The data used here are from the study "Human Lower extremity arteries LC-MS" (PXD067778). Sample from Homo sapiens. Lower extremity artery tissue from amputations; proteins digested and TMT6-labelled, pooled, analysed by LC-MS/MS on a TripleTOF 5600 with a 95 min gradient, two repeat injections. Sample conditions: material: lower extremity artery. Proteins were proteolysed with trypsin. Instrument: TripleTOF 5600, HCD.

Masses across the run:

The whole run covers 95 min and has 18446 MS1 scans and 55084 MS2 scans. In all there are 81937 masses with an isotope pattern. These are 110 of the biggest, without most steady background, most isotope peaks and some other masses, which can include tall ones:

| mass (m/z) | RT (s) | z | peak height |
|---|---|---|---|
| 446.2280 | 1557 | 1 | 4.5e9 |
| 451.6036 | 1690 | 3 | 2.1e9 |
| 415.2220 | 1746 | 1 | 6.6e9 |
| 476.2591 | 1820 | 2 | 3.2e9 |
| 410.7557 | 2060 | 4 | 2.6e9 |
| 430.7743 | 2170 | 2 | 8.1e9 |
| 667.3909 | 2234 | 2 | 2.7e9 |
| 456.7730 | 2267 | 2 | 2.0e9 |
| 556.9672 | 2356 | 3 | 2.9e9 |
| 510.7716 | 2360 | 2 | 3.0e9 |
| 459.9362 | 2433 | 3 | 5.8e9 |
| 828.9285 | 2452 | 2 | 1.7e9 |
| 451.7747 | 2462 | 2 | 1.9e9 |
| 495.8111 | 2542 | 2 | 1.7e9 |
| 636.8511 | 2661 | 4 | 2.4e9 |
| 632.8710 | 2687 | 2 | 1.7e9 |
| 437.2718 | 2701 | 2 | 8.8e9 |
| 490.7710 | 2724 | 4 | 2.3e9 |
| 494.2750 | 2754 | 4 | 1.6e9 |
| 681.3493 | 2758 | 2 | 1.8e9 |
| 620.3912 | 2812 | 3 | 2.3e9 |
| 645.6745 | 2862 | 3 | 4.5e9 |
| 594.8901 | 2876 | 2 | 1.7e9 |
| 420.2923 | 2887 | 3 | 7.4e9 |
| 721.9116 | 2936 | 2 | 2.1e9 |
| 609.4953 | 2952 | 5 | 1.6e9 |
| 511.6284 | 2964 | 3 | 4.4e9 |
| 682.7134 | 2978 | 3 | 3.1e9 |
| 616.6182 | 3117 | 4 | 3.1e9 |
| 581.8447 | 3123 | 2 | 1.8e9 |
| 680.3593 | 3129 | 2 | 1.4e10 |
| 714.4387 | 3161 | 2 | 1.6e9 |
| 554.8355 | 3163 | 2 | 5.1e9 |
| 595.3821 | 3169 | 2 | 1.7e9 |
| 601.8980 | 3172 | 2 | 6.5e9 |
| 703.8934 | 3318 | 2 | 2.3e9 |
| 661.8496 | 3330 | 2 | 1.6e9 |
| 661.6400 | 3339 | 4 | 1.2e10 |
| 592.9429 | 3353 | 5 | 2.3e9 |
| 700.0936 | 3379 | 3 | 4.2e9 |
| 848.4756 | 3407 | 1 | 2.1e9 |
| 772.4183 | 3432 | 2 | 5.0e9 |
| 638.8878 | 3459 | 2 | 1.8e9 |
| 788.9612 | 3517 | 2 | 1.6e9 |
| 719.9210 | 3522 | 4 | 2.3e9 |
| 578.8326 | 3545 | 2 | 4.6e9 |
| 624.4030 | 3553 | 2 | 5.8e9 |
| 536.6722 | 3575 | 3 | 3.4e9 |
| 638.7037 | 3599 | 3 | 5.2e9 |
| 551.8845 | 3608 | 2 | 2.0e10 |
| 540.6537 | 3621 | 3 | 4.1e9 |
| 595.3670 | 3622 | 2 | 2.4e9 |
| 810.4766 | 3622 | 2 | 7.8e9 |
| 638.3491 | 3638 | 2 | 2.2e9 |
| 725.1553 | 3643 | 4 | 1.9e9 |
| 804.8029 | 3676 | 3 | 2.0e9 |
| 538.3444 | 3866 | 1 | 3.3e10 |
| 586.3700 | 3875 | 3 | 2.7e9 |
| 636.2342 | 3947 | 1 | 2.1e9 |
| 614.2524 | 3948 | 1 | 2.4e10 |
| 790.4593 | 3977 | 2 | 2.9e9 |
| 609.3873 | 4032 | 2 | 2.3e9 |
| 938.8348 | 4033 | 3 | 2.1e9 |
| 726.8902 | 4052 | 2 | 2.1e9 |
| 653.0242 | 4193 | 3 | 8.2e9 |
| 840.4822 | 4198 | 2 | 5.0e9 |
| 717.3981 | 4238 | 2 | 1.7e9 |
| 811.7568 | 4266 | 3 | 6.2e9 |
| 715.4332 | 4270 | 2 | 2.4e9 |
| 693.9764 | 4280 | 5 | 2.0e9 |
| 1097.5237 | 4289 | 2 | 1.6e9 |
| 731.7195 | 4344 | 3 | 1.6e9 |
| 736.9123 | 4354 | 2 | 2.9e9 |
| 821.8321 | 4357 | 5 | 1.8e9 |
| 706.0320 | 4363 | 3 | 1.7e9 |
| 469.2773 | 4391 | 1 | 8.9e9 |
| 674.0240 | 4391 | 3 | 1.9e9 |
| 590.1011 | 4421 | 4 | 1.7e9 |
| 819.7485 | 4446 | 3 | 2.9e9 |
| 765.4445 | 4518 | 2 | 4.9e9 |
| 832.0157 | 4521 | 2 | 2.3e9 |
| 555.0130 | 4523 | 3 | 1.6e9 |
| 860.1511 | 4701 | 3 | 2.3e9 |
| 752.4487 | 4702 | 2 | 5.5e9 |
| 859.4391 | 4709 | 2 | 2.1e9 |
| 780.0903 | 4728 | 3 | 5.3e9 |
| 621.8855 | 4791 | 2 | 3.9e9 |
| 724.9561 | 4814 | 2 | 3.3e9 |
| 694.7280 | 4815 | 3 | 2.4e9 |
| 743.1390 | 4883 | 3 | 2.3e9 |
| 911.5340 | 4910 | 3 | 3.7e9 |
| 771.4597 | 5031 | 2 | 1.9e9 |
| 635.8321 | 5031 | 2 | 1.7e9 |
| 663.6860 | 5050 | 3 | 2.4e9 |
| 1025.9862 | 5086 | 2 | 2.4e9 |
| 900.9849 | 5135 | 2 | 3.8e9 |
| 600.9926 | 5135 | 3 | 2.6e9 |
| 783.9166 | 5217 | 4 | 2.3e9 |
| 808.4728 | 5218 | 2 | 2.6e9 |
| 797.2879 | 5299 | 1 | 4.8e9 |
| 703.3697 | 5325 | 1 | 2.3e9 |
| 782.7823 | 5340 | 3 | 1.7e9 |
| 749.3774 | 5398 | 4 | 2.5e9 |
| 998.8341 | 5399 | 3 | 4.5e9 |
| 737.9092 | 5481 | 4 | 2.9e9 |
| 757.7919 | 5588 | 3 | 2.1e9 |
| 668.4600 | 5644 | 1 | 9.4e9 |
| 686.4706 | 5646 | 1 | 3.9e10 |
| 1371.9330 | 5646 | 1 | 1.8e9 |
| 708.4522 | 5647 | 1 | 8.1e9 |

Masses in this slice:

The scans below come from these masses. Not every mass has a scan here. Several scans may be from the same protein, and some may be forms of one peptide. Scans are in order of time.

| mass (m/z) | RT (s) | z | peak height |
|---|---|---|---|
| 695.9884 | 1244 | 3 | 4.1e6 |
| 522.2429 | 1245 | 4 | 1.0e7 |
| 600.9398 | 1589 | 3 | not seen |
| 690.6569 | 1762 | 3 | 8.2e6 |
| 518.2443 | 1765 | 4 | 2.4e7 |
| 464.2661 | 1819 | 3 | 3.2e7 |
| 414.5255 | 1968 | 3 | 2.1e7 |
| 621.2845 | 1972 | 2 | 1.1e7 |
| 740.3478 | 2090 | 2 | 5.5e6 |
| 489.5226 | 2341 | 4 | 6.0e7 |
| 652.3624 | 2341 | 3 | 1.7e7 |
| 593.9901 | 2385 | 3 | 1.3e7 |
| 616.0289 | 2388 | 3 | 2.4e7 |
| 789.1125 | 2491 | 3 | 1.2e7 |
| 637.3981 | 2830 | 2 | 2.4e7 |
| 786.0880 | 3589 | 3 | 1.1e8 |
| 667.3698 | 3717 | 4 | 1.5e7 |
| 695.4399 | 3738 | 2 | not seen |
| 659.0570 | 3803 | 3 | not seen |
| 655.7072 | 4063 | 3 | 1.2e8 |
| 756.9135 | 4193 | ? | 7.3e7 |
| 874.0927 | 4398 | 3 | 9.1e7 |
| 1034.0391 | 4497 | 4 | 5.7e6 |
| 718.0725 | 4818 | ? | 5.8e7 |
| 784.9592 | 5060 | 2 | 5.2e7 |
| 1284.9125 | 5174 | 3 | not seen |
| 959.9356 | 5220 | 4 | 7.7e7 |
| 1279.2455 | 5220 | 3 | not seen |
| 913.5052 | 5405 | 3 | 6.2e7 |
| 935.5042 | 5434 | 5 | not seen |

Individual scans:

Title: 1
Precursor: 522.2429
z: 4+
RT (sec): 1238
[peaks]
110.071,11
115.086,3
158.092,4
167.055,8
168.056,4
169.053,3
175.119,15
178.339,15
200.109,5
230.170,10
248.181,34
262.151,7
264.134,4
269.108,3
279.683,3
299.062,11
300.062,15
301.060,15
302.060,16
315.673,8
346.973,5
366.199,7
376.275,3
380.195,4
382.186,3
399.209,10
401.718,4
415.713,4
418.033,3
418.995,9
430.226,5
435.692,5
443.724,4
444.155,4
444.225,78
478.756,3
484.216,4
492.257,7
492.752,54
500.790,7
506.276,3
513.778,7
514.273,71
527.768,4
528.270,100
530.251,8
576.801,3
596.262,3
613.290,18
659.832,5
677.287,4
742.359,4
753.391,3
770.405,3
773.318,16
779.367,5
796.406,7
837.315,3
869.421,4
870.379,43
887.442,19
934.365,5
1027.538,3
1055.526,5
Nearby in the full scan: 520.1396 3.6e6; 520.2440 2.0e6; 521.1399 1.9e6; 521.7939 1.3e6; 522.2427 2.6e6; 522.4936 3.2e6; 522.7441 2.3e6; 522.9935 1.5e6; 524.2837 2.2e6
Peptide matches:
1. (+229.16)-ERDEAGPAPPC(+57.02)M(+15.99)MHSR | fairly confident
2. (+229.16)-ERDEAGPAPPC(+57.02)MM(+15.99)HSR | doubtful
Protein: Tubulointerstitial nephritis antigen-like (TINAGL1, Q9GZM7)
Identified fragments for the leading candidate: 175.119 -> y1 | 262.151 -> y2 | 399.209 -> y3 | 200.109 -> y3^2 | 530.251 -> y4 | 677.287 -> y5 | 837.315 -> y6 | 934.365 -> y7 | 315.673 -> b3^2 | 380.195 -> b4^2 | 415.713 -> b5^2 | 887.442 -> b6 | 444.225 -> b6^2 | 492.752 -> b7^2 | 1055.526 -> b8 | 528.270 -> b8^2 | 576.801 -> b9^2 | 158.092 -> y1-17 | 382.186 -> y3-17 | 613.290 -> y5-64 | 773.318 -> y6-64 | 742.359 -> b4-17 | 1027.538 -> a8 | 269.108 -> int MH | 110.071 -> immonium H | 230.170 -> tag ion

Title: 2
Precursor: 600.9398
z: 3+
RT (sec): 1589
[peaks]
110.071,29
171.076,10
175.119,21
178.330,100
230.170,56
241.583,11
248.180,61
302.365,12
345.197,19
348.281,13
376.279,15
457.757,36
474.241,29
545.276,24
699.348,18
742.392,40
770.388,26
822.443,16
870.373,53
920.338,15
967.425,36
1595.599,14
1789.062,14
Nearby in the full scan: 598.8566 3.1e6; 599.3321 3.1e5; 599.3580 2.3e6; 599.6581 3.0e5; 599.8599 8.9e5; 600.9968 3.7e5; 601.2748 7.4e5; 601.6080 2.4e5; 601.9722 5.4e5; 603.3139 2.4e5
Peptide matches:
1. (+229.16)-DEAGPAPPC(+57.02)MM(+15.99)HSR | tentative
2. (+229.16)-DEAGPAPPC(+57.02)M(+15.99)MHSR | tentative
Protein: Tubulointerstitial nephritis antigen-like (TINAGL1, Q9GZM7)
Identified fragments for the leading candidate: 175.119 -> y1 | 345.197 -> b1 | 474.241 -> b2 | 545.276 -> b3 | 699.348 -> b5 | 770.388 -> b6 | 870.373 -> y7-64 | 967.425 -> y8-64 | 742.392 -> a6 | 110.071 -> immonium H | 230.170 -> tag ion

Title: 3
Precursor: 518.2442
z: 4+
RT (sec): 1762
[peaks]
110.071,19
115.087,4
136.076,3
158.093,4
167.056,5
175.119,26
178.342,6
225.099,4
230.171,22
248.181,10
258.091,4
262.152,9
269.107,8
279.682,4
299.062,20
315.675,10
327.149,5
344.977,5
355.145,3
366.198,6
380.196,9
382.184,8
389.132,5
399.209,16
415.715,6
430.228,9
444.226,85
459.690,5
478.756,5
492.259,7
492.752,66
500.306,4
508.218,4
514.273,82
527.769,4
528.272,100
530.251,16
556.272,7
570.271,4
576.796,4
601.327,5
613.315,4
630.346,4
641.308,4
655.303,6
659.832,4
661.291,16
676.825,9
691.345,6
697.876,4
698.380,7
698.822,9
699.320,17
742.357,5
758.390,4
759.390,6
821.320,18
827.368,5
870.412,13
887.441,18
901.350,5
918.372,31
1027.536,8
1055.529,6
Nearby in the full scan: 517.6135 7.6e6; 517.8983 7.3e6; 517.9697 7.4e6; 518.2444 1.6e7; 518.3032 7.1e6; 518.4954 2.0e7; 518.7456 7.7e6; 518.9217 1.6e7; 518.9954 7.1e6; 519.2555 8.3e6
Relative to scan 1, the neutral mass is about 15.99 Da lighter. Recurring here: that scan's b7^2, b8, b8^2, b9^2, y1, y2, y3 and y4. Moved by the same mass: that scan's y5 to 661.291, y6 to 821.320, y7 to 918.372.
Peptide matches:
1. (+229.16)-ERDEAGPAPPC(+57.02)MMHSR | confident
Protein: Tubulointerstitial nephritis antigen-like (TINAGL1, Q9GZM7)
Identified fragments: 175.119 -> y1 | 262.152 -> y2 | 399.209 -> y3 | 530.251 -> y4 | 661.291 -> y5 | 821.320 -> y6 | 918.372 -> y7 | 459.690 -> y7^2 | 508.218 -> y8^2 | 630.346 -> b3 | 315.675 -> b3^2 | 759.390 -> b4 | 380.196 -> b4^2 | 415.715 -> b5^2 | 887.441 -> b6 | 444.226 -> b6^2 | 492.752 -> b7^2 | 1055.529 -> b8 | 528.272 -> b8^2 | 576.796 -> b9^2 | 158.093 -> y1-17 | 382.184 -> y3-17 | 901.350 -> y7-17 | 613.315 -> b3-17 | 742.357 -> b4-17 | 870.412 -> b6-17 | 827.368 -> b13-18^2 | 1027.536 -> a8 | 225.099 -> int HS | 258.091 -> int PC(+57.02) | 269.107 -> int MH | 355.145 -> int PPC(+57.02) | 389.132 -> int PC(+57.02)M | 110.071 -> immonium H | 230.171 -> tag ion

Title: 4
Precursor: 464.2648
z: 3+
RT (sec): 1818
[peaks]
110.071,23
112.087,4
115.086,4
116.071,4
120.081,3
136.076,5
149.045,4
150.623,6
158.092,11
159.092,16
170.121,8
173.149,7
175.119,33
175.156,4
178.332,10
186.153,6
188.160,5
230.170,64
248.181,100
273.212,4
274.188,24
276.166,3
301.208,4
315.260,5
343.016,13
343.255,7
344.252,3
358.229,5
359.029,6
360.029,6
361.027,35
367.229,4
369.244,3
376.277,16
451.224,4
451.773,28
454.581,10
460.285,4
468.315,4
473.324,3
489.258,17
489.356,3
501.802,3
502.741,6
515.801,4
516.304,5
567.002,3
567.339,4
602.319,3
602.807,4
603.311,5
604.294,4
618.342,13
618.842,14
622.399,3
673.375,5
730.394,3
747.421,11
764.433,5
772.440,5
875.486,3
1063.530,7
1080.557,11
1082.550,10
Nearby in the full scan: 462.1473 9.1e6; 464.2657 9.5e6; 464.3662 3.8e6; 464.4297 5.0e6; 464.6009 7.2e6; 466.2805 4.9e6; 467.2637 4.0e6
Peptide matches:
1. (+229.16)-AK(+229.16)EDQWR | confident
Protein: Myomesin-1 (MYOM1, P52179)
Identified fragments: 175.119 -> y1 | 489.258 -> y3 | 301.208 -> b1 | 451.773 -> b4^2 | 515.801 -> b5^2 | 158.092 -> y1-17 | 273.212 -> a1 | 112.087 -> immonium R-17 | 159.092 -> immonium W | 230.170 -> tag ion | 516.304 -> b5^2 13C

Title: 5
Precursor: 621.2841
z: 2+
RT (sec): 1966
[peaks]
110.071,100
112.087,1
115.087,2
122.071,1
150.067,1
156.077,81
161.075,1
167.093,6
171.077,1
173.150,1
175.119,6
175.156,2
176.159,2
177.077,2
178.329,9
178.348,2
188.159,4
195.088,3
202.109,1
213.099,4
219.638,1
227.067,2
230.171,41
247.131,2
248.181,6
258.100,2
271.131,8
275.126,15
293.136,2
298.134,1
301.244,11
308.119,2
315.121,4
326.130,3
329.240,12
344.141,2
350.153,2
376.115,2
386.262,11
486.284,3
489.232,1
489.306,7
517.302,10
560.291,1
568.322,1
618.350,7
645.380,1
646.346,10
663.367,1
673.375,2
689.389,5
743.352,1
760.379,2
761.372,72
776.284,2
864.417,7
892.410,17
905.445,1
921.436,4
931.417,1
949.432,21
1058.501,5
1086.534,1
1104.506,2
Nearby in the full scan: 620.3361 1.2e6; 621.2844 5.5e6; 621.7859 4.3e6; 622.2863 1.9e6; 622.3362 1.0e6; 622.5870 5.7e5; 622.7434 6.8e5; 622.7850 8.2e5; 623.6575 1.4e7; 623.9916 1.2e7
Peptide matches:
1. (+229.16)-VGMEDMGHH | confident
Protein: Tubulointerstitial nephritis antigen-like (TINAGL1, Q9GZM7)
Identified fragments: 156.077 -> y1 | 293.136 -> y2 | 350.153 -> y3 | 329.240 -> b1 | 386.262 -> b2 | 517.302 -> b3 | 646.346 -> b4 | 761.372 -> b5 | 892.410 -> b6 | 949.432 -> b7 | 275.126 -> y2-18 | 743.352 -> b5-18 | 931.417 -> b7-18 | 301.244 -> a1 | 489.306 -> a3 | 618.350 -> a4 | 864.417 -> a6 | 921.436 -> a7 | 167.093 -> int GH-28 | 195.088 -> int GH | 326.130 -> int MGH | 376.115 -> int MED | 110.071 -> immonium H | 230.171 -> tag ion

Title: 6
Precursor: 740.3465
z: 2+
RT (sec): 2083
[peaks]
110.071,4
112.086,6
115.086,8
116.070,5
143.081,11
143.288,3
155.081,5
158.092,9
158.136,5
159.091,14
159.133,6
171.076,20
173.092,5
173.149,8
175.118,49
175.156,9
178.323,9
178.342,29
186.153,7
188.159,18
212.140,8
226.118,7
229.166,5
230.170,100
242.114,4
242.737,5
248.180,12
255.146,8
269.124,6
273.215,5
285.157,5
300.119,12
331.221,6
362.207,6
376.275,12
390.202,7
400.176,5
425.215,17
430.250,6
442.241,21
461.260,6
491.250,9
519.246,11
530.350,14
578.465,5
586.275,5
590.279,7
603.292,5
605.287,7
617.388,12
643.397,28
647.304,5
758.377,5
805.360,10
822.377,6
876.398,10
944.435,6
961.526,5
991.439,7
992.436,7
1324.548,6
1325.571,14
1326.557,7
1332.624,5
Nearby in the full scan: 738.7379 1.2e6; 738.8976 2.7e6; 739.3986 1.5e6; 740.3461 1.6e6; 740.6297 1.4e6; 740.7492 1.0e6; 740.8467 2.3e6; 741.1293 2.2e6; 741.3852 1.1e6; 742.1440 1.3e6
Peptide matches:
1. (+229.16)-C(+57.02)EAGTENWQR | confident
Protein: Myomesin-1 (MYOM1, P52179)
Identified fragments: 175.118 -> y1 | 603.292 -> y4 | 390.202 -> b1 | 519.246 -> b2 | 590.279 -> b3 | 647.304 -> b4 | 991.439 -> b7 | 158.092 -> y1-17 | 586.275 -> y4-17 | 944.435 -> y8-17 | 362.207 -> a1 | 491.250 -> a2 | 112.086 -> immonium R-17 | 159.091 -> immonium W | 230.170 -> tag ion | 992.436 -> b7 13C

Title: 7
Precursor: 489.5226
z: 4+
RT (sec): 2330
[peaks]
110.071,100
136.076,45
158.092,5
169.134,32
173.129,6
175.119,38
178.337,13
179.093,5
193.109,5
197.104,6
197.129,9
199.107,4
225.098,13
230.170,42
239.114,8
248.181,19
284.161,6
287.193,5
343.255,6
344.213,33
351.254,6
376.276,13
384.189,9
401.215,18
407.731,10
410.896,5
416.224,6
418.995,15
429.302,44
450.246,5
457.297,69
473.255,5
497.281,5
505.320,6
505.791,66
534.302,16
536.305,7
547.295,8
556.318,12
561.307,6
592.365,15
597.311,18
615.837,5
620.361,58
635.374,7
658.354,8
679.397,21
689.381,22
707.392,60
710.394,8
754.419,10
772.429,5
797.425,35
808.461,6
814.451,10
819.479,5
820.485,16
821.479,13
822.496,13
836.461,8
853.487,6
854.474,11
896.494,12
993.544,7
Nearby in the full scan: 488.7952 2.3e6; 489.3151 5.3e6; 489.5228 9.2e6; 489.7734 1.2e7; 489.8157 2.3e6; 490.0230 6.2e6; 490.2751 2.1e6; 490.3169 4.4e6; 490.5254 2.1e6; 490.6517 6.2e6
Peptide matches:
1. (+229.16)-GGIYSHTPVSLGRPER | confident
Protein: Tubulointerstitial nephritis antigen-like (TINAGL1, Q9GZM7)
Identified fragments: 175.119 -> y1 | 401.215 -> y3 | 814.451 -> y7 | 407.731 -> y7^2 | 505.791 -> y9^2 | 556.318 -> y10^2 | 287.193 -> b1 | 344.213 -> b2 | 457.297 -> b3 | 620.361 -> b4 | 707.392 -> b5 | 473.255 -> b7^2 | 158.092 -> y1-17 | 384.189 -> y3-17 | 597.311 -> y5-17 | 710.394 -> y6-17 | 797.425 -> y7-17 | 896.494 -> y8-17 | 993.544 -> y9-17 | 497.281 -> y9-17^2 | 615.837 -> y11-18^2 | 689.381 -> b5-18 | 429.302 -> a3 | 592.365 -> a4 | 679.397 -> a5 | 169.134 -> int PV-28 | 197.104 -> int SH-28 | 197.129 -> int PV | 199.107 -> int TP | 225.098 -> int SH | 239.114 -> int HT | 284.161 -> int PVS | 110.071 -> immonium H | 136.076 -> immonium Y | 230.170 -> tag ion

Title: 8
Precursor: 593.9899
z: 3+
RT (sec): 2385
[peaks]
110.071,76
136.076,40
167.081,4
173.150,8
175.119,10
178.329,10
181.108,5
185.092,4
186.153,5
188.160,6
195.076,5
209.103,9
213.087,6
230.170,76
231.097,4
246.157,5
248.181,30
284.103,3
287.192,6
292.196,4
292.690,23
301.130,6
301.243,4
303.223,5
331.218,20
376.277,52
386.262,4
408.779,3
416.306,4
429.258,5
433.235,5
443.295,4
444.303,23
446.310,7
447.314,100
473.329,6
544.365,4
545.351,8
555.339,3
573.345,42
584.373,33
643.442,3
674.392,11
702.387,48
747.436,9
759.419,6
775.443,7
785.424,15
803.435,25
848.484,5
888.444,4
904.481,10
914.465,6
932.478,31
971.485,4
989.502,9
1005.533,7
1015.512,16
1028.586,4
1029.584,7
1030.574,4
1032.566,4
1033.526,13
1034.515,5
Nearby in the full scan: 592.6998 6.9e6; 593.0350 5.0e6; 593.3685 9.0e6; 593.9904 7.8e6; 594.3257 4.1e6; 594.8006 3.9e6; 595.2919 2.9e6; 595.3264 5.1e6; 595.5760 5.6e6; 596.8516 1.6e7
Peptide matches:
1. (+229.16)-TLEETETYHAK(+229.16) | confident
Protein: Myomesin-1 (MYOM1, P52179)
Identified fragments: 376.277 -> y1 | 447.314 -> y2 | 584.373 -> y3 | 292.690 -> y3^2 | 747.436 -> y4 | 848.484 -> y5 | 331.218 -> b1 | 444.303 -> b2 | 573.345 -> b3 | 702.387 -> b4 | 803.435 -> b5 | 932.478 -> b6 | 1033.526 -> b7 | 555.339 -> b3-18 | 785.424 -> b5-18 | 914.465 -> b6-18 | 1015.512 -> b7-18 | 303.223 -> a1 | 416.306 -> a2 | 545.351 -> a3 | 674.392 -> a4 | 775.443 -> a5 | 904.481 -> a6 | 1005.533 -> a7 | 181.108 -> int HA-28 | 209.103 -> int HA | 213.087 -> int ET-18 | 231.097 -> int ET | 301.130 -> int YH | 110.071 -> immonium H | 136.076 -> immonium Y | 230.170 -> tag ion

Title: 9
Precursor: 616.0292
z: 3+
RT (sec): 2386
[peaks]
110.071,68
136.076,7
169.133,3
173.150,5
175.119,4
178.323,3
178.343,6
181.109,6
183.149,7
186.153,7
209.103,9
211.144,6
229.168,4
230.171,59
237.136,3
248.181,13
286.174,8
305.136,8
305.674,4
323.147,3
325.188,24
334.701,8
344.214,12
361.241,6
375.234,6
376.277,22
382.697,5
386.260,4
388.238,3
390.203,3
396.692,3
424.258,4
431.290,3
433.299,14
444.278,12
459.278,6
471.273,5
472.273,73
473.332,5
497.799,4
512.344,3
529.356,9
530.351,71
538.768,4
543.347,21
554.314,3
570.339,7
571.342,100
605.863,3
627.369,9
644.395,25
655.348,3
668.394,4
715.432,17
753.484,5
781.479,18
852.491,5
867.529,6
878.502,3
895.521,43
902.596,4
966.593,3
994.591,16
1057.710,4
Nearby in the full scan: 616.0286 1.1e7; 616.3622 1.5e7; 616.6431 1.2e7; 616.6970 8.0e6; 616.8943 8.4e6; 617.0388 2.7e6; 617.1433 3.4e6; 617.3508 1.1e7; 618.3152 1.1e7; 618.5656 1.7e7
Peptide matches:
1. (+229.16)-NQVPINVHANPGK(+229.16) | confident
Protein: Myomesin-1 (MYOM1, P52179)
Identified fragments: 376.277 -> y1 | 433.299 -> y2 | 530.351 -> y3 | 644.395 -> y4 | 715.432 -> y5 | 852.491 -> y6 | 344.214 -> b1 | 472.273 -> b2 | 571.342 -> b3 | 668.394 -> b4 | 781.479 -> b5 | 895.521 -> b6 | 994.591 -> b7 | 512.344 -> y3-18 | 627.369 -> y4-17 | 554.314 -> b3-17 | 878.502 -> b6-17 | 444.278 -> a2 | 543.347 -> a3 | 753.484 -> a5 | 867.529 -> a6 | 966.593 -> a7 | 181.109 -> int HA-28 | 183.149 -> int PI-28 | 209.103 -> int HA | 211.144 -> int PI | 237.136 -> int VH | 323.147 -> int HAN | 325.188 -> int QVP | 424.258 -> int VPIN | 110.071 -> immonium H | 230.171 -> tag ion

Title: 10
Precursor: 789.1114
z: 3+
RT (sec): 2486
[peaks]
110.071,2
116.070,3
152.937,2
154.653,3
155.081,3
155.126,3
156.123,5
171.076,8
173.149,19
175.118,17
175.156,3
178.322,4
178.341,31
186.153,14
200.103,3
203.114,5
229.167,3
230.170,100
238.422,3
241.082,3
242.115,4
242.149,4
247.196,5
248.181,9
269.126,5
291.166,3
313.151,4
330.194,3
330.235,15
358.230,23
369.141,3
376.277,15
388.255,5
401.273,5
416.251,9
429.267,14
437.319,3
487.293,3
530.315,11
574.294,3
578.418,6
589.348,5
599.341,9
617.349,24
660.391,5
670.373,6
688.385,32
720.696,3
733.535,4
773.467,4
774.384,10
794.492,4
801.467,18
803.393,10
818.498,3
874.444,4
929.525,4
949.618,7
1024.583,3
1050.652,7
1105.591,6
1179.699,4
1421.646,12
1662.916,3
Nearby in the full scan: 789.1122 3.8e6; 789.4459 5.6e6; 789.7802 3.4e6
Peptide matches:
1. (+229.16)-QATSALQQEETSEK(+229.16)K(+229.16) | confident
Protein: Myomesin-1 (MYOM1, P52179)
Identified fragments: 376.277 -> y1 | 733.535 -> y2 | 949.618 -> y4 | 1050.652 -> y5 | 1179.699 -> y6 | 358.230 -> b1 | 429.267 -> b2 | 530.315 -> b3 | 617.349 -> b4 | 688.385 -> b5 | 801.467 -> b6 | 929.525 -> b7 | 599.341 -> b4-18 | 670.373 -> b5-18 | 330.235 -> a1 | 401.273 -> a2 | 589.348 -> a4 | 660.391 -> a5 | 230.170 -> tag ion

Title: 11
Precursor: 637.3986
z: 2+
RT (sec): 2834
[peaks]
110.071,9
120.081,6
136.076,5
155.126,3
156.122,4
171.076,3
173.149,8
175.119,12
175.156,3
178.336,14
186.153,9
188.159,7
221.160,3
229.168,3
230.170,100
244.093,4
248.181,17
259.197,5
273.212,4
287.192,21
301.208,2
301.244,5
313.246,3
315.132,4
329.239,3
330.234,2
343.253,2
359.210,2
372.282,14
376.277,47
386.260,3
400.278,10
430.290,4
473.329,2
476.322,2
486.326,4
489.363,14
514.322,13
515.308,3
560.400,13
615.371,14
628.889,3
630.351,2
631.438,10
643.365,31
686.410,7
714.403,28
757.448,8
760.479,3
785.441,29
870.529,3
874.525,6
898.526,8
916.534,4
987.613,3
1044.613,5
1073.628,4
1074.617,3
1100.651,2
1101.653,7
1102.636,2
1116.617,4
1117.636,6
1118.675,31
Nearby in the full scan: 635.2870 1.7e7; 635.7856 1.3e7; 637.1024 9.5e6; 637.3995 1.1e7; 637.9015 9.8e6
Peptide matches:
1. (+229.16)-GLNEAAIK(+229.16) | confident
Protein: Myomesin-1 (MYOM1, P52179)
Identified fragments: 376.277 -> y1 | 489.363 -> y2 | 560.400 -> y3 | 631.438 -> y4 | 760.479 -> y5 | 874.525 -> y6 | 987.613 -> y7 | 287.192 -> b1 | 400.278 -> b2 | 514.322 -> b3 | 643.365 -> b4 | 714.403 -> b5 | 785.441 -> b6 | 898.526 -> b7 | 259.197 -> a1 | 372.282 -> a2 | 486.326 -> a3 | 615.371 -> a4 | 686.410 -> a5 | 757.448 -> a6 | 870.529 -> a7 | 628.889 -> precursor-17^2 | 244.093 -> int NE | 315.132 -> int NEA | 230.170 -> tag ion

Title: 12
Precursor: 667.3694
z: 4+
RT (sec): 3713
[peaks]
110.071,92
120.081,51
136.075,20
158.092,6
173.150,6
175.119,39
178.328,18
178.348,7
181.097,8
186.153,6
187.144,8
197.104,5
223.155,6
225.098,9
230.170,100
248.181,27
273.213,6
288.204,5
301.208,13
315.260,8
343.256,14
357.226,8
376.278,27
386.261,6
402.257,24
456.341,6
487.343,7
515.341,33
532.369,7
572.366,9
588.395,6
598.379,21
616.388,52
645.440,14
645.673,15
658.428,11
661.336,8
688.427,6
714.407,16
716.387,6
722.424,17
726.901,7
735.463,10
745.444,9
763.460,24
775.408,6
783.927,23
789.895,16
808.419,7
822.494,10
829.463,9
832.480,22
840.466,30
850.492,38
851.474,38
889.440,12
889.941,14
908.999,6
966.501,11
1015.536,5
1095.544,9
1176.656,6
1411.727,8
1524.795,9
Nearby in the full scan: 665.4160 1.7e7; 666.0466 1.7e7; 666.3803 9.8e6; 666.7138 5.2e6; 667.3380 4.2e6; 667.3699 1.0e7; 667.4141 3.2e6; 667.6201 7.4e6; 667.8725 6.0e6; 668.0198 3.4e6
Peptide matches:
1. (+229.16)-ATLTFSHLNK(+229.16)EDEGLYTIR | confident
Protein: Myomesin-1 (MYOM1, P52179)
Identified fragments: 175.119 -> y1 | 288.204 -> y2 | 722.424 -> y6 | 851.474 -> y7 | 966.501 -> y8 | 1095.544 -> y9 | 726.901 -> y10^2 | 783.927 -> y11^2 | 840.466 -> y12^2 | 908.999 -> y13^2 | 301.208 -> b1 | 402.257 -> b2 | 515.341 -> b3 | 616.388 -> b4 | 763.460 -> b5 | 850.492 -> b6 | 158.092 -> y1-17 | 775.408 -> y11-17^2 | 598.379 -> b4-18 | 745.444 -> b5-18 | 832.480 -> b6-18 | 273.213 -> a1 | 487.343 -> a3 | 588.395 -> a4 | 735.463 -> a5 | 822.494 -> a6 | 197.104 -> int SH-28 | 225.098 -> int SH | 110.071 -> immonium H | 120.081 -> immonium F | 136.075 -> immonium Y | 230.170 -> tag ion

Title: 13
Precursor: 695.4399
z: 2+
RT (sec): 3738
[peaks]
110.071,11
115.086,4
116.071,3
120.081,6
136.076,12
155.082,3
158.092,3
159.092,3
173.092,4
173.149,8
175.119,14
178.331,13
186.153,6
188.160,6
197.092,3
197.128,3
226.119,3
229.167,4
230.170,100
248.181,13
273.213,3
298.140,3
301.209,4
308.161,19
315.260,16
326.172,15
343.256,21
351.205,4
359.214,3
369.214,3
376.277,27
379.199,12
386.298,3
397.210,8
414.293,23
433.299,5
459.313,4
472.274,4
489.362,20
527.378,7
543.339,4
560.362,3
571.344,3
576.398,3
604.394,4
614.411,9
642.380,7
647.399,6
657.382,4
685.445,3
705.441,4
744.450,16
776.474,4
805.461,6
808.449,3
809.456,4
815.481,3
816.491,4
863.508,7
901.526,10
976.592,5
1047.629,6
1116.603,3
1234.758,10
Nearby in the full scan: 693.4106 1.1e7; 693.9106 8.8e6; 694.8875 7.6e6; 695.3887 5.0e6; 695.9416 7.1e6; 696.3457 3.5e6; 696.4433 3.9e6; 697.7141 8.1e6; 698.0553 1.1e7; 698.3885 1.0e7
Peptide matches:
1. (+229.16)-IALSATDLK(+229.16) | confident
Protein: Myomesin-1 (MYOM1, P52179)
Identified fragments: 376.277 -> y1 | 489.362 -> y2 | 604.394 -> y3 | 705.441 -> y4 | 776.474 -> y5 | 863.508 -> y6 | 976.592 -> y7 | 1047.629 -> y8 | 343.256 -> b1 | 414.293 -> b2 | 527.378 -> b3 | 614.411 -> b4 | 685.445 -> b5 | 901.526 -> b7 | 315.260 -> a1 | 386.298 -> a2 | 230.170 -> tag ion

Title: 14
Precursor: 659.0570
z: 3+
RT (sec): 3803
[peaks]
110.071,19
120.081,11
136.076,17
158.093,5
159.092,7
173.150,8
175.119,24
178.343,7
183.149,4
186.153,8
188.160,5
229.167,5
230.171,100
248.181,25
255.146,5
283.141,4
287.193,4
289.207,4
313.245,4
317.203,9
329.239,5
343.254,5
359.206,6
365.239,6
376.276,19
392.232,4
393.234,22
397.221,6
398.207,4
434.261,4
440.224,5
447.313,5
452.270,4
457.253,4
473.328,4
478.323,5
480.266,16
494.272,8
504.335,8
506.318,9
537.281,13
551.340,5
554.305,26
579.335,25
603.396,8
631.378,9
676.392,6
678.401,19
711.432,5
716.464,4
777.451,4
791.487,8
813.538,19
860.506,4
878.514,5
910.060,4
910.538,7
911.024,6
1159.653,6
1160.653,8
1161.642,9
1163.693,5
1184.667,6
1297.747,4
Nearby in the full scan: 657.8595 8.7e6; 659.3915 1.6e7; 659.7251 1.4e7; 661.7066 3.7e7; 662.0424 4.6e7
Peptide matches:
1. (+229.16)-SYVVLSWK(+229.16)PPGQR | confident
Protein: Myomesin-1 (MYOM1, P52179)
Identified fragments: 175.119 -> y1 | 457.253 -> y4 | 554.305 -> y5 | 1184.667 -> y8 | 317.203 -> b1 | 480.266 -> b2 | 579.335 -> b3 | 678.401 -> b4 | 791.487 -> b5 | 878.514 -> b6 | 711.432 -> b8^2 | 158.093 -> y1-17 | 440.224 -> y4-17 | 537.281 -> y5-17 | 860.506 -> b6-18 | 289.207 -> a1 | 452.270 -> a2 | 551.340 -> a3 | 283.141 -> int PGQ | 631.378 -> int SWK(+229.16) | 136.076 -> immonium Y | 159.092 -> immonium W | 230.171 -> tag ion

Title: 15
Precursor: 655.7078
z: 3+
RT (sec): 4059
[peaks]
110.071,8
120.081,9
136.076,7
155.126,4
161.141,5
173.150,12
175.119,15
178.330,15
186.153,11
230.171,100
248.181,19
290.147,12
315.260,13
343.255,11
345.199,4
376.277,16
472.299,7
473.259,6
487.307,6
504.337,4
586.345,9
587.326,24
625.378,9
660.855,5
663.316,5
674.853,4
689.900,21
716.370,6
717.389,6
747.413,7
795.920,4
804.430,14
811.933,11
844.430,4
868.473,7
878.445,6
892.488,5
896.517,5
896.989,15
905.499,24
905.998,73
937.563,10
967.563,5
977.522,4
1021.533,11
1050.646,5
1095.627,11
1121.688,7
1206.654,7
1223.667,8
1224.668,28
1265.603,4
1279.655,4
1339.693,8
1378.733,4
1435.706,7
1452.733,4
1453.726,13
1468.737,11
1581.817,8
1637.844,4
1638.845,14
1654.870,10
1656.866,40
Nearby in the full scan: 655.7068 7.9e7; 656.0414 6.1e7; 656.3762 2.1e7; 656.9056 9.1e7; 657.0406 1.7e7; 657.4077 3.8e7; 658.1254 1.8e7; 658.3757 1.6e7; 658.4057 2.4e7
Peptide matches:
1. (+229.16)-DAGIYEVILK(+229.16)DDR | fairly confident
Protein: Myomesin-1 (MYOM1, P52179)
Identified fragments: 175.119 -> y1 | 290.147 -> y2 | 345.199 -> b1 | 473.259 -> b3 | 586.345 -> b4 | 878.445 -> b6 | 977.522 -> b7 | 136.076 -> immonium Y | 230.171 -> tag ion

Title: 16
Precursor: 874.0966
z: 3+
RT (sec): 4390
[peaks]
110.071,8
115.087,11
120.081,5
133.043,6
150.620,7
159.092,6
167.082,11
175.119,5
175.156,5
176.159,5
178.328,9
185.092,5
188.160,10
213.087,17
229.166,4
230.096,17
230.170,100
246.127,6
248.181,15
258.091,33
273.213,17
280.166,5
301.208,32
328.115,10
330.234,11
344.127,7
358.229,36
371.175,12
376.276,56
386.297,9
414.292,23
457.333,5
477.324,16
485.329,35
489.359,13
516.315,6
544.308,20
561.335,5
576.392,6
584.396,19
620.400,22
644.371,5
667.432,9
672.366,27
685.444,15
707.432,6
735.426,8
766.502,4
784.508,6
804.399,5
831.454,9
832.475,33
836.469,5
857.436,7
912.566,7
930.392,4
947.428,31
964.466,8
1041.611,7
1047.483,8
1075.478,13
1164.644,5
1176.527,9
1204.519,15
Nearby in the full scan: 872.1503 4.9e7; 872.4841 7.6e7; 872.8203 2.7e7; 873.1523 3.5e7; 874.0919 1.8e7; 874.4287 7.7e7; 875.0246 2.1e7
Peptide matches:
1. (+229.16)-QWQC(+57.02)DQEPC(+57.02)LVDPDMIK(+229.16) | confident
Protein: Tubulointerstitial nephritis antigen-like (TINAGL1, Q9GZM7)
Identified fragments: 376.276 -> y1 | 489.359 -> y2 | 620.400 -> y3 | 735.426 -> y4 | 832.475 -> y5 | 358.229 -> b1 | 544.308 -> b2 | 672.366 -> b3 | 947.428 -> b5 | 1075.478 -> b6 | 1204.519 -> b7 | 930.392 -> b5-17 | 330.234 -> a1 | 516.315 -> a2 | 644.371 -> a3 | 1047.483 -> a6 | 1176.527 -> a7 | 328.115 -> int DPD | 344.127 -> int PDM | 371.175 -> int PC(+57.02)L | 133.043 -> immonium C(cam) | 159.092 -> immonium W | 230.170 -> tag ion

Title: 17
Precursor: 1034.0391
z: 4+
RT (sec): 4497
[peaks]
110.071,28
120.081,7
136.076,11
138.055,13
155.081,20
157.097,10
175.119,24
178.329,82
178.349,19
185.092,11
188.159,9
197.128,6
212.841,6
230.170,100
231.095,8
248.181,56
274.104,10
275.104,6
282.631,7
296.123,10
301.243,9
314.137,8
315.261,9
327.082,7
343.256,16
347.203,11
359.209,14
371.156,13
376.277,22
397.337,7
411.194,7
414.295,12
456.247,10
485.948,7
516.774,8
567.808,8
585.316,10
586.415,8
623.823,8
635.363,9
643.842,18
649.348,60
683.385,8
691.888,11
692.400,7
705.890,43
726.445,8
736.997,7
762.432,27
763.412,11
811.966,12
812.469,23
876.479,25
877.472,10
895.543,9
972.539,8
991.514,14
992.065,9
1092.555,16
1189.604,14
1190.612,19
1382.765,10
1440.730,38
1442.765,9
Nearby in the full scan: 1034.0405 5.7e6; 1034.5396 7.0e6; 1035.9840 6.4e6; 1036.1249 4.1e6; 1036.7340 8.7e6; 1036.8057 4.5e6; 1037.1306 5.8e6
Peptide matches:
1. (+229.16)-SRPSAPWTGQIIVTEEEPSEGIVPGPPTDLSVTEATR | fairly confident
Protein: Myomesin-1 (MYOM1, P52179)
Identified fragments: 175.119 -> y1 | 347.203 -> y3 | 876.479 -> y8 | 991.514 -> y9 | 1092.555 -> y10 | 1189.604 -> y11 | 1440.730 -> y14 | 585.316 -> b9^2 | 649.348 -> b10^2 | 705.890 -> b11^2 | 762.432 -> b12^2 | 811.966 -> b13^2 | 274.104 -> int SEG | 296.123 -> int EPS-18 | 314.137 -> int EPS | 371.156 -> int PSEG | 230.170 -> tag ion | 812.469 -> b13^2 13C | 1190.612 -> y11 13C

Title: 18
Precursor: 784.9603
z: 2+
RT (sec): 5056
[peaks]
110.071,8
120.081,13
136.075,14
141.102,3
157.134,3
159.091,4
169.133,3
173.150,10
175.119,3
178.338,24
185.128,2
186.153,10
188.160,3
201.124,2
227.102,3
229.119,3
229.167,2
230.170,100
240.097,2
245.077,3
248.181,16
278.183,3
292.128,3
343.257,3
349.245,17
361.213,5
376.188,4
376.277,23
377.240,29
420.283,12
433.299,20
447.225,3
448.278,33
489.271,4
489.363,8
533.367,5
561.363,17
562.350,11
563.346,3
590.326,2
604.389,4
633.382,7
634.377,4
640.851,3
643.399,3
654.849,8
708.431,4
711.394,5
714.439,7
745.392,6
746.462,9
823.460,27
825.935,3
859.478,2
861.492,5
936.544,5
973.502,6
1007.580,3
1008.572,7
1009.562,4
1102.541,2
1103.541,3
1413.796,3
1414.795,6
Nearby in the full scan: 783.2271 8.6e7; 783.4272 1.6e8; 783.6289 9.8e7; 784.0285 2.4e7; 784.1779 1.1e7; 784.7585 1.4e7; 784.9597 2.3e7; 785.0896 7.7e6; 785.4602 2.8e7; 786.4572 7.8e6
Peptide matches:
1. (+229.16)-FALFDLAEGK(+229.16) | confident
Protein: Myomesin-1 (MYOM1, P52179)
Identified fragments: 376.277 -> y1 | 433.299 -> y2 | 633.382 -> y4 | 746.462 -> y5 | 861.492 -> y6 | 377.240 -> b1 | 448.278 -> b2 | 561.363 -> b3 | 708.431 -> b4 | 823.460 -> b5 | 936.544 -> b6 | 1007.580 -> b7 | 349.245 -> a1 | 420.283 -> a2 | 533.367 -> a3 | 157.134 -> int AL-28 | 185.128 -> int AL | 201.124 -> int DL-28 | 229.119 -> int DL | 376.188 -> int LFD | 447.225 -> int ALFD | 120.081 -> immonium F | 230.170 -> tag ion
Looks chimeric with: (+229.16)-MQQQLDEYQELLDIK(+229.16) (3+), giving 489.271 -> b2 | 489.363 -> y2 | 604.389 -> y3 | 745.392 -> b4 | 973.502 -> b6 | 1102.541 -> b7

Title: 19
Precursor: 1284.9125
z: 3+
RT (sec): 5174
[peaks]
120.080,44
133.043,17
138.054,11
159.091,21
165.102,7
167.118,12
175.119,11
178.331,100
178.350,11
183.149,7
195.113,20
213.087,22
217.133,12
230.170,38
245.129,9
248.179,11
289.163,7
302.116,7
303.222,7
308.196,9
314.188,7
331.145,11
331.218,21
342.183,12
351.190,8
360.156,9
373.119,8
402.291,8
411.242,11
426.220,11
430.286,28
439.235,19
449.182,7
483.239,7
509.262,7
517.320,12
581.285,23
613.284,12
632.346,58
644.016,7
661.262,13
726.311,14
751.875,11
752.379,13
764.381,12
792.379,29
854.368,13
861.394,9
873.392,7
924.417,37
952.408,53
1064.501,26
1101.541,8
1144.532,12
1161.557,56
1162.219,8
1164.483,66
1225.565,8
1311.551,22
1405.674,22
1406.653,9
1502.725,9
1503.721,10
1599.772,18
Peptide matches:
1. (+229.16)-TVSDC(+57.02)C(+57.02)PDFWDFC(+57.02)LGVPPPFPPIQGC(+57.02)M(+15.99)HGGR picked at isotope +1 | tentative
2. (+229.16)-TVSDC(+57.02)C(+57.02)PDFWDFC(+57.02)LGVPPPFP(+15.99)PIQGC(+57.02)MHGGR picked at isotope +1 | doubtful
3. (+229.16)-TVSDC(+57.02)C(+57.02)PDFWDFC(+57.02)LGVPPPFPP(+15.99)IQGC(+57.02)MHGGR picked at isotope +1 | doubtful
Protein: Tubulointerstitial nephritis antigen-like (TINAGL1, Q9GZM7)
Identified fragments for the leading candidate: 175.119 -> y1 | 289.163 -> y3 | 426.220 -> y4 | 1225.565 -> y11 | 613.284 -> y11^2 | 331.218 -> b1 | 430.286 -> b2 | 517.320 -> b3 | 632.346 -> b4 | 792.379 -> b5 | 952.408 -> b6 | 1164.483 -> b8 | 1311.551 -> b9 | 509.262 -> y5-64 | 726.311 -> y7-64 | 854.368 -> y8-64 | 1064.501 -> y10-64 | 1161.557 -> y11-64 | 581.285 -> y11-64^2 | 1405.674 -> y13-64 | 1502.725 -> y14-64 | 303.222 -> a1 | 402.291 -> a2 | 764.381 -> a5 | 924.417 -> a6 | 308.196 -> int PPI | 331.145 -> int C(+57.02)LG | 342.183 -> int PPF | 360.156 -> int PDF | 373.119 -> int C(+57.02)PD | 439.235 -> int PPPF | 449.182 -> int DFW | 661.262 -> int PDFWD | 120.080 -> immonium F | 133.043 -> immonium C(cam) | 159.091 -> immonium W | 230.170 -> tag ion | 1503.721 -> y14-64 13C

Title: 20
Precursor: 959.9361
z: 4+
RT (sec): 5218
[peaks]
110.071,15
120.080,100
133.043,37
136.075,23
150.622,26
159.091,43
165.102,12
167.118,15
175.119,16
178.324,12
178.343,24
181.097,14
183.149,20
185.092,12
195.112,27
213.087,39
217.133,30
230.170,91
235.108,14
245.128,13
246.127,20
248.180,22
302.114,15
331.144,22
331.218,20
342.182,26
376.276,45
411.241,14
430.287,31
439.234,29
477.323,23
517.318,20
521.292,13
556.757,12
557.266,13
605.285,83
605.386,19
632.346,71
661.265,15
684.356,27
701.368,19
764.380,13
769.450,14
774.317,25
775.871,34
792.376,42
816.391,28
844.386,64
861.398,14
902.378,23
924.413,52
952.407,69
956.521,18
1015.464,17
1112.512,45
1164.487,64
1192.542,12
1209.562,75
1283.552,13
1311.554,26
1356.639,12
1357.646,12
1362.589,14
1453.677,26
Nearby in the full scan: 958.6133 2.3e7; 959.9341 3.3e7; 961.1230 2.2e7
Peptide matches:
1. (+229.16)-TVSDC(+57.02)C(+57.02)PDFWDFC(+57.02)LGVPPPFPPIQGC(+57.02)MHGGR picked at isotope +1 | confident
Protein: Tubulointerstitial nephritis antigen-like (TINAGL1, Q9GZM7)
Identified fragments: 175.119 -> y1 | 557.266 -> y5 | 774.317 -> y7 | 902.378 -> y8 | 1015.464 -> y9 | 1112.512 -> y10 | 556.757 -> y10^2 | 1209.562 -> y11 | 605.285 -> y11^2 | 1356.639 -> y12 | 1453.677 -> y13 | 775.871 -> y14^2 | 331.218 -> b1 | 430.287 -> b2 | 517.318 -> b3 | 632.346 -> b4 | 792.376 -> b5 | 952.407 -> b6 | 1164.487 -> b8 | 1311.554 -> b9 | 1192.542 -> y11-17 | 764.380 -> a5 | 924.413 -> a6 | 167.118 -> int PP-28 | 185.092 -> int PD-28 | 195.112 -> int PP | 213.087 -> int PD | 217.133 -> int PF-28 | 245.128 -> int PF | 302.114 -> int WD | 331.144 -> int C(+57.02)LG | 342.182 -> int PPF | 439.234 -> int PPPF | 661.265 -> int PDFWD | 110.071 -> immonium H | 120.080 -> immonium F | 133.043 -> immonium C(cam) | 159.091 -> immonium W | 230.170 -> tag ion | 1357.646 -> y12 13C

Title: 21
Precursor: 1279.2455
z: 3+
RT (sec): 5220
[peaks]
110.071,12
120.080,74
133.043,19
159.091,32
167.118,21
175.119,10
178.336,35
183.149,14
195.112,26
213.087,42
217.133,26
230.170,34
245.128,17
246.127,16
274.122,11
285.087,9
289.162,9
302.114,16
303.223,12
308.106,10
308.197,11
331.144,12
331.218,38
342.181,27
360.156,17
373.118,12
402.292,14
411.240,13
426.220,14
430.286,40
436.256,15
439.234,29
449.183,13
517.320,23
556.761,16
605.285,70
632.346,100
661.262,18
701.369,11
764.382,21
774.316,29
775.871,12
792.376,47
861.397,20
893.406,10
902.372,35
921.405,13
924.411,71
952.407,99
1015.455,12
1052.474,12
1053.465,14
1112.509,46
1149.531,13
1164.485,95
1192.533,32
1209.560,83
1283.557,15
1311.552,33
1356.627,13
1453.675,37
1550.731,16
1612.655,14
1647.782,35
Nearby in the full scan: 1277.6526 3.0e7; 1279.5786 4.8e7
Peptide matches:
1. (+229.16)-TVSDC(+57.02)C(+57.02)PDFWDFC(+57.02)LGVPPPFPPIQGC(+57.02)MHGGR | confident
Protein: Tubulointerstitial nephritis antigen-like (TINAGL1, Q9GZM7)
Identified fragments: 175.119 -> y1 | 289.162 -> y3 | 426.220 -> y4 | 774.316 -> y7 | 902.372 -> y8 | 1015.455 -> y9 | 1112.509 -> y10 | 556.761 -> y10^2 | 1209.560 -> y11 | 605.285 -> y11^2 | 1356.627 -> y12 | 1453.675 -> y13 | 1550.731 -> y14 | 775.871 -> y14^2 | 1647.782 -> y15 | 331.218 -> b1 | 430.286 -> b2 | 517.320 -> b3 | 632.346 -> b4 | 792.376 -> b5 | 952.407 -> b6 | 1164.485 -> b8 | 1311.552 -> b9 | 1612.655 -> b11 | 1192.533 -> y11-17 | 303.223 -> a1 | 402.292 -> a2 | 764.382 -> a5 | 924.411 -> a6 | 1283.557 -> a9 | 167.118 -> int PP-28 | 195.112 -> int PP | 213.087 -> int PD | 217.133 -> int PF-28 | 245.128 -> int PF | 246.127 -> int C(+57.02)L-28 | 274.122 -> int C(+57.02)L | 302.114 -> int WD | 308.106 -> int FC(+57.02) | 308.197 -> int PPI | 331.144 -> int C(+57.02)LG | 342.181 -> int PPF | 360.156 -> int PDF | 373.118 -> int C(+57.02)PD | 436.256 -> int PPIQ | 439.234 -> int PPPF | 449.183 -> int DFW | 661.262 -> int PDFWD | 110.071 -> immonium H | 120.080 -> immonium F | 133.043 -> immonium C(cam) | 159.091 -> immonium W | 230.170 -> tag ion

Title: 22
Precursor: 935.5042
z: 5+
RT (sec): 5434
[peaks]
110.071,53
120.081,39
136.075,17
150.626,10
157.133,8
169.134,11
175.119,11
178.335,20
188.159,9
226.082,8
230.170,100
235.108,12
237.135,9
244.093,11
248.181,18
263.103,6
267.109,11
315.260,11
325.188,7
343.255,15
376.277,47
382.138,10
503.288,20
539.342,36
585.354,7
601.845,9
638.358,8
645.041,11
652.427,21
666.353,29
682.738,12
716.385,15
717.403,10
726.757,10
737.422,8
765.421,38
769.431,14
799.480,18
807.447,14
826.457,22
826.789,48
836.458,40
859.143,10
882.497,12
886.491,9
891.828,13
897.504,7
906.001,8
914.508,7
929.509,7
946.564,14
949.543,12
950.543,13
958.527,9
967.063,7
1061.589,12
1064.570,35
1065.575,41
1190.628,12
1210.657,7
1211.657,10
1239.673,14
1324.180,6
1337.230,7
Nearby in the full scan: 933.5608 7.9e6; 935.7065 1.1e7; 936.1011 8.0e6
Peptide matches:
1. (+229.16)-LGSNDK(+229.16)EIMK(+229.16)ELMENGPVQALMEVHEDFFLYK(+229.16) picked at isotope +2 | fairly confident
2. (+229.16)-LGSNDK(+229.16)EIMK(+229.16)ELMEN(+0.98)GPVQALMEVHEDFFLYK(+229.16) picked at isotope +1 | doubtful
Protein: Tubulointerstitial nephritis antigen-like (TINAGL1, Q9GZM7)
Identified fragments for the leading candidate: 376.277 -> y1 | 539.342 -> y2 | 652.427 -> y3 | 946.564 -> y5 | 1061.589 -> y6 | 1190.628 -> y7 | 343.255 -> b1 | 716.385 -> b5 | 601.845 -> b7^2 | 967.063 -> b11^2 | 645.041 -> b11^3 | 682.738 -> b12^3 | 769.431 -> b14^3 | 1210.657 -> b15^2 | 807.447 -> b15^3 | 826.457 -> b16^3 | 1337.230 -> b18^2 | 891.828 -> b18^3 | 315.260 -> a1 | 325.188 -> int PVQ | 382.138 -> int HED | 110.071 -> immonium H | 120.081 -> immonium F | 136.075 -> immonium Y | 230.170 -> tag ion | 826.789 -> b16^3 13C

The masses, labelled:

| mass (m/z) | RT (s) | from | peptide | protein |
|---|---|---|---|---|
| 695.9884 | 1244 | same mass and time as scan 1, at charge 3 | (+229.16)-ERDEAGPAPPC(+57.02)M(+15.99)MHSR (site uncertain) | TINAGL1 |
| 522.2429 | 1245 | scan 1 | (+229.16)-ERDEAGPAPPC(+57.02)M(+15.99)MHSR (site uncertain) | TINAGL1 |
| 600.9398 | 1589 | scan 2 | (+229.16)-DEAGPAPPC(+57.02)MM(+15.99)HSR (site uncertain) | TINAGL1 |
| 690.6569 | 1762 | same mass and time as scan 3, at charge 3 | (+229.16)-ERDEAGPAPPC(+57.02)MMHSR | TINAGL1 |
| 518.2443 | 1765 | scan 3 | (+229.16)-ERDEAGPAPPC(+57.02)MMHSR | TINAGL1 |
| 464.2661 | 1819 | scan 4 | (+229.16)-AK(+229.16)EDQWR | MYOM1 |
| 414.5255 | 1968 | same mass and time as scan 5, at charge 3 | (+229.16)-VGMEDMGHH | TINAGL1 |
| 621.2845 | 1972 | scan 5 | (+229.16)-VGMEDMGHH | TINAGL1 |
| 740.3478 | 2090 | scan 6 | (+229.16)-C(+57.02)EAGTENWQR | MYOM1 |
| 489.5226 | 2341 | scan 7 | (+229.16)-GGIYSHTPVSLGRPER | TINAGL1 |
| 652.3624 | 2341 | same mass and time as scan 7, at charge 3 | (+229.16)-GGIYSHTPVSLGRPER | TINAGL1 |
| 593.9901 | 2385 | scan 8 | (+229.16)-TLEETETYHAK(+229.16) | MYOM1 |
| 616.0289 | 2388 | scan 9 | (+229.16)-NQVPINVHANPGK(+229.16) | MYOM1 |
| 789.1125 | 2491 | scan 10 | (+229.16)-QATSALQQEETSEK(+229.16)K(+229.16) | MYOM1 |
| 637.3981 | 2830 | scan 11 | (+229.16)-GLNEAAIK(+229.16) | MYOM1 |
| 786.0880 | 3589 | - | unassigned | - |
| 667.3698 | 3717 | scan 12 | (+229.16)-ATLTFSHLNK(+229.16)EDEGLYTIR | MYOM1 |
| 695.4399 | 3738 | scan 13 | (+229.16)-IALSATDLK(+229.16) | MYOM1 |
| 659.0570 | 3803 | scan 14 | (+229.16)-SYVVLSWK(+229.16)PPGQR | MYOM1 |
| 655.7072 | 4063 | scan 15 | (+229.16)-DAGIYEVILK(+229.16)DDR | MYOM1 |
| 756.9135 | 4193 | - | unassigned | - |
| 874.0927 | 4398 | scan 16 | (+229.16)-QWQC(+57.02)DQEPC(+57.02)LVDPDMIK(+229.16) | TINAGL1 |
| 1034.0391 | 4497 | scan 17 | (+229.16)-SRPSAPWTGQIIVTEEEPSEGIVPGPPTDLSVTEATR | MYOM1 |
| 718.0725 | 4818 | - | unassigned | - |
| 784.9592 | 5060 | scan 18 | (+229.16)-FALFDLAEGK(+229.16) | MYOM1 |
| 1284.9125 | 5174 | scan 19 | (+229.16)-TVSDC(+57.02)C(+57.02)PDFWDFC(+57.02)LGVPPPFPPIQGC(+57.02)M(+15.99)HGGR picked at isotope +1 (site uncertain) | TINAGL1 |
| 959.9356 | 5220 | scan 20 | (+229.16)-TVSDC(+57.02)C(+57.02)PDFWDFC(+57.02)LGVPPPFPPIQGC(+57.02)MHGGR picked at isotope +1 | TINAGL1 |
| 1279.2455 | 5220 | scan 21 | (+229.16)-TVSDC(+57.02)C(+57.02)PDFWDFC(+57.02)LGVPPPFPPIQGC(+57.02)MHGGR | TINAGL1 |
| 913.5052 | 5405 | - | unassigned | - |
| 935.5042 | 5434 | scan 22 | (+229.16)-LGSNDK(+229.16)EIMK(+229.16)ELMENGPVQALMEVHEDFFLYK(+229.16) picked at isotope +2 | TINAGL1 |

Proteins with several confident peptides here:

- Scans 1, 2, 3, 5, 7, 16, 19, 20, 21 and 22: 7 peptides of Tubulointerstitial nephritis antigen-like (TINAGL1, Q9GZM7). These scans cover residues 80-110, 132-148, 299-314, 346-393 and 459-467 of its 467 residues.
- Scans 4, 6, 8, 9, 10, 11, 12, 13, 14, 15, 17 and 18: 12 peptides of Myomesin-1 (MYOM1, P52179). These scans cover residues 225-239, 257-267, 313-325, 465-483, 615-664, 676-685, 697-706, 1082-1096, 1422-1434 and 1459-1467 of its 1685 residues.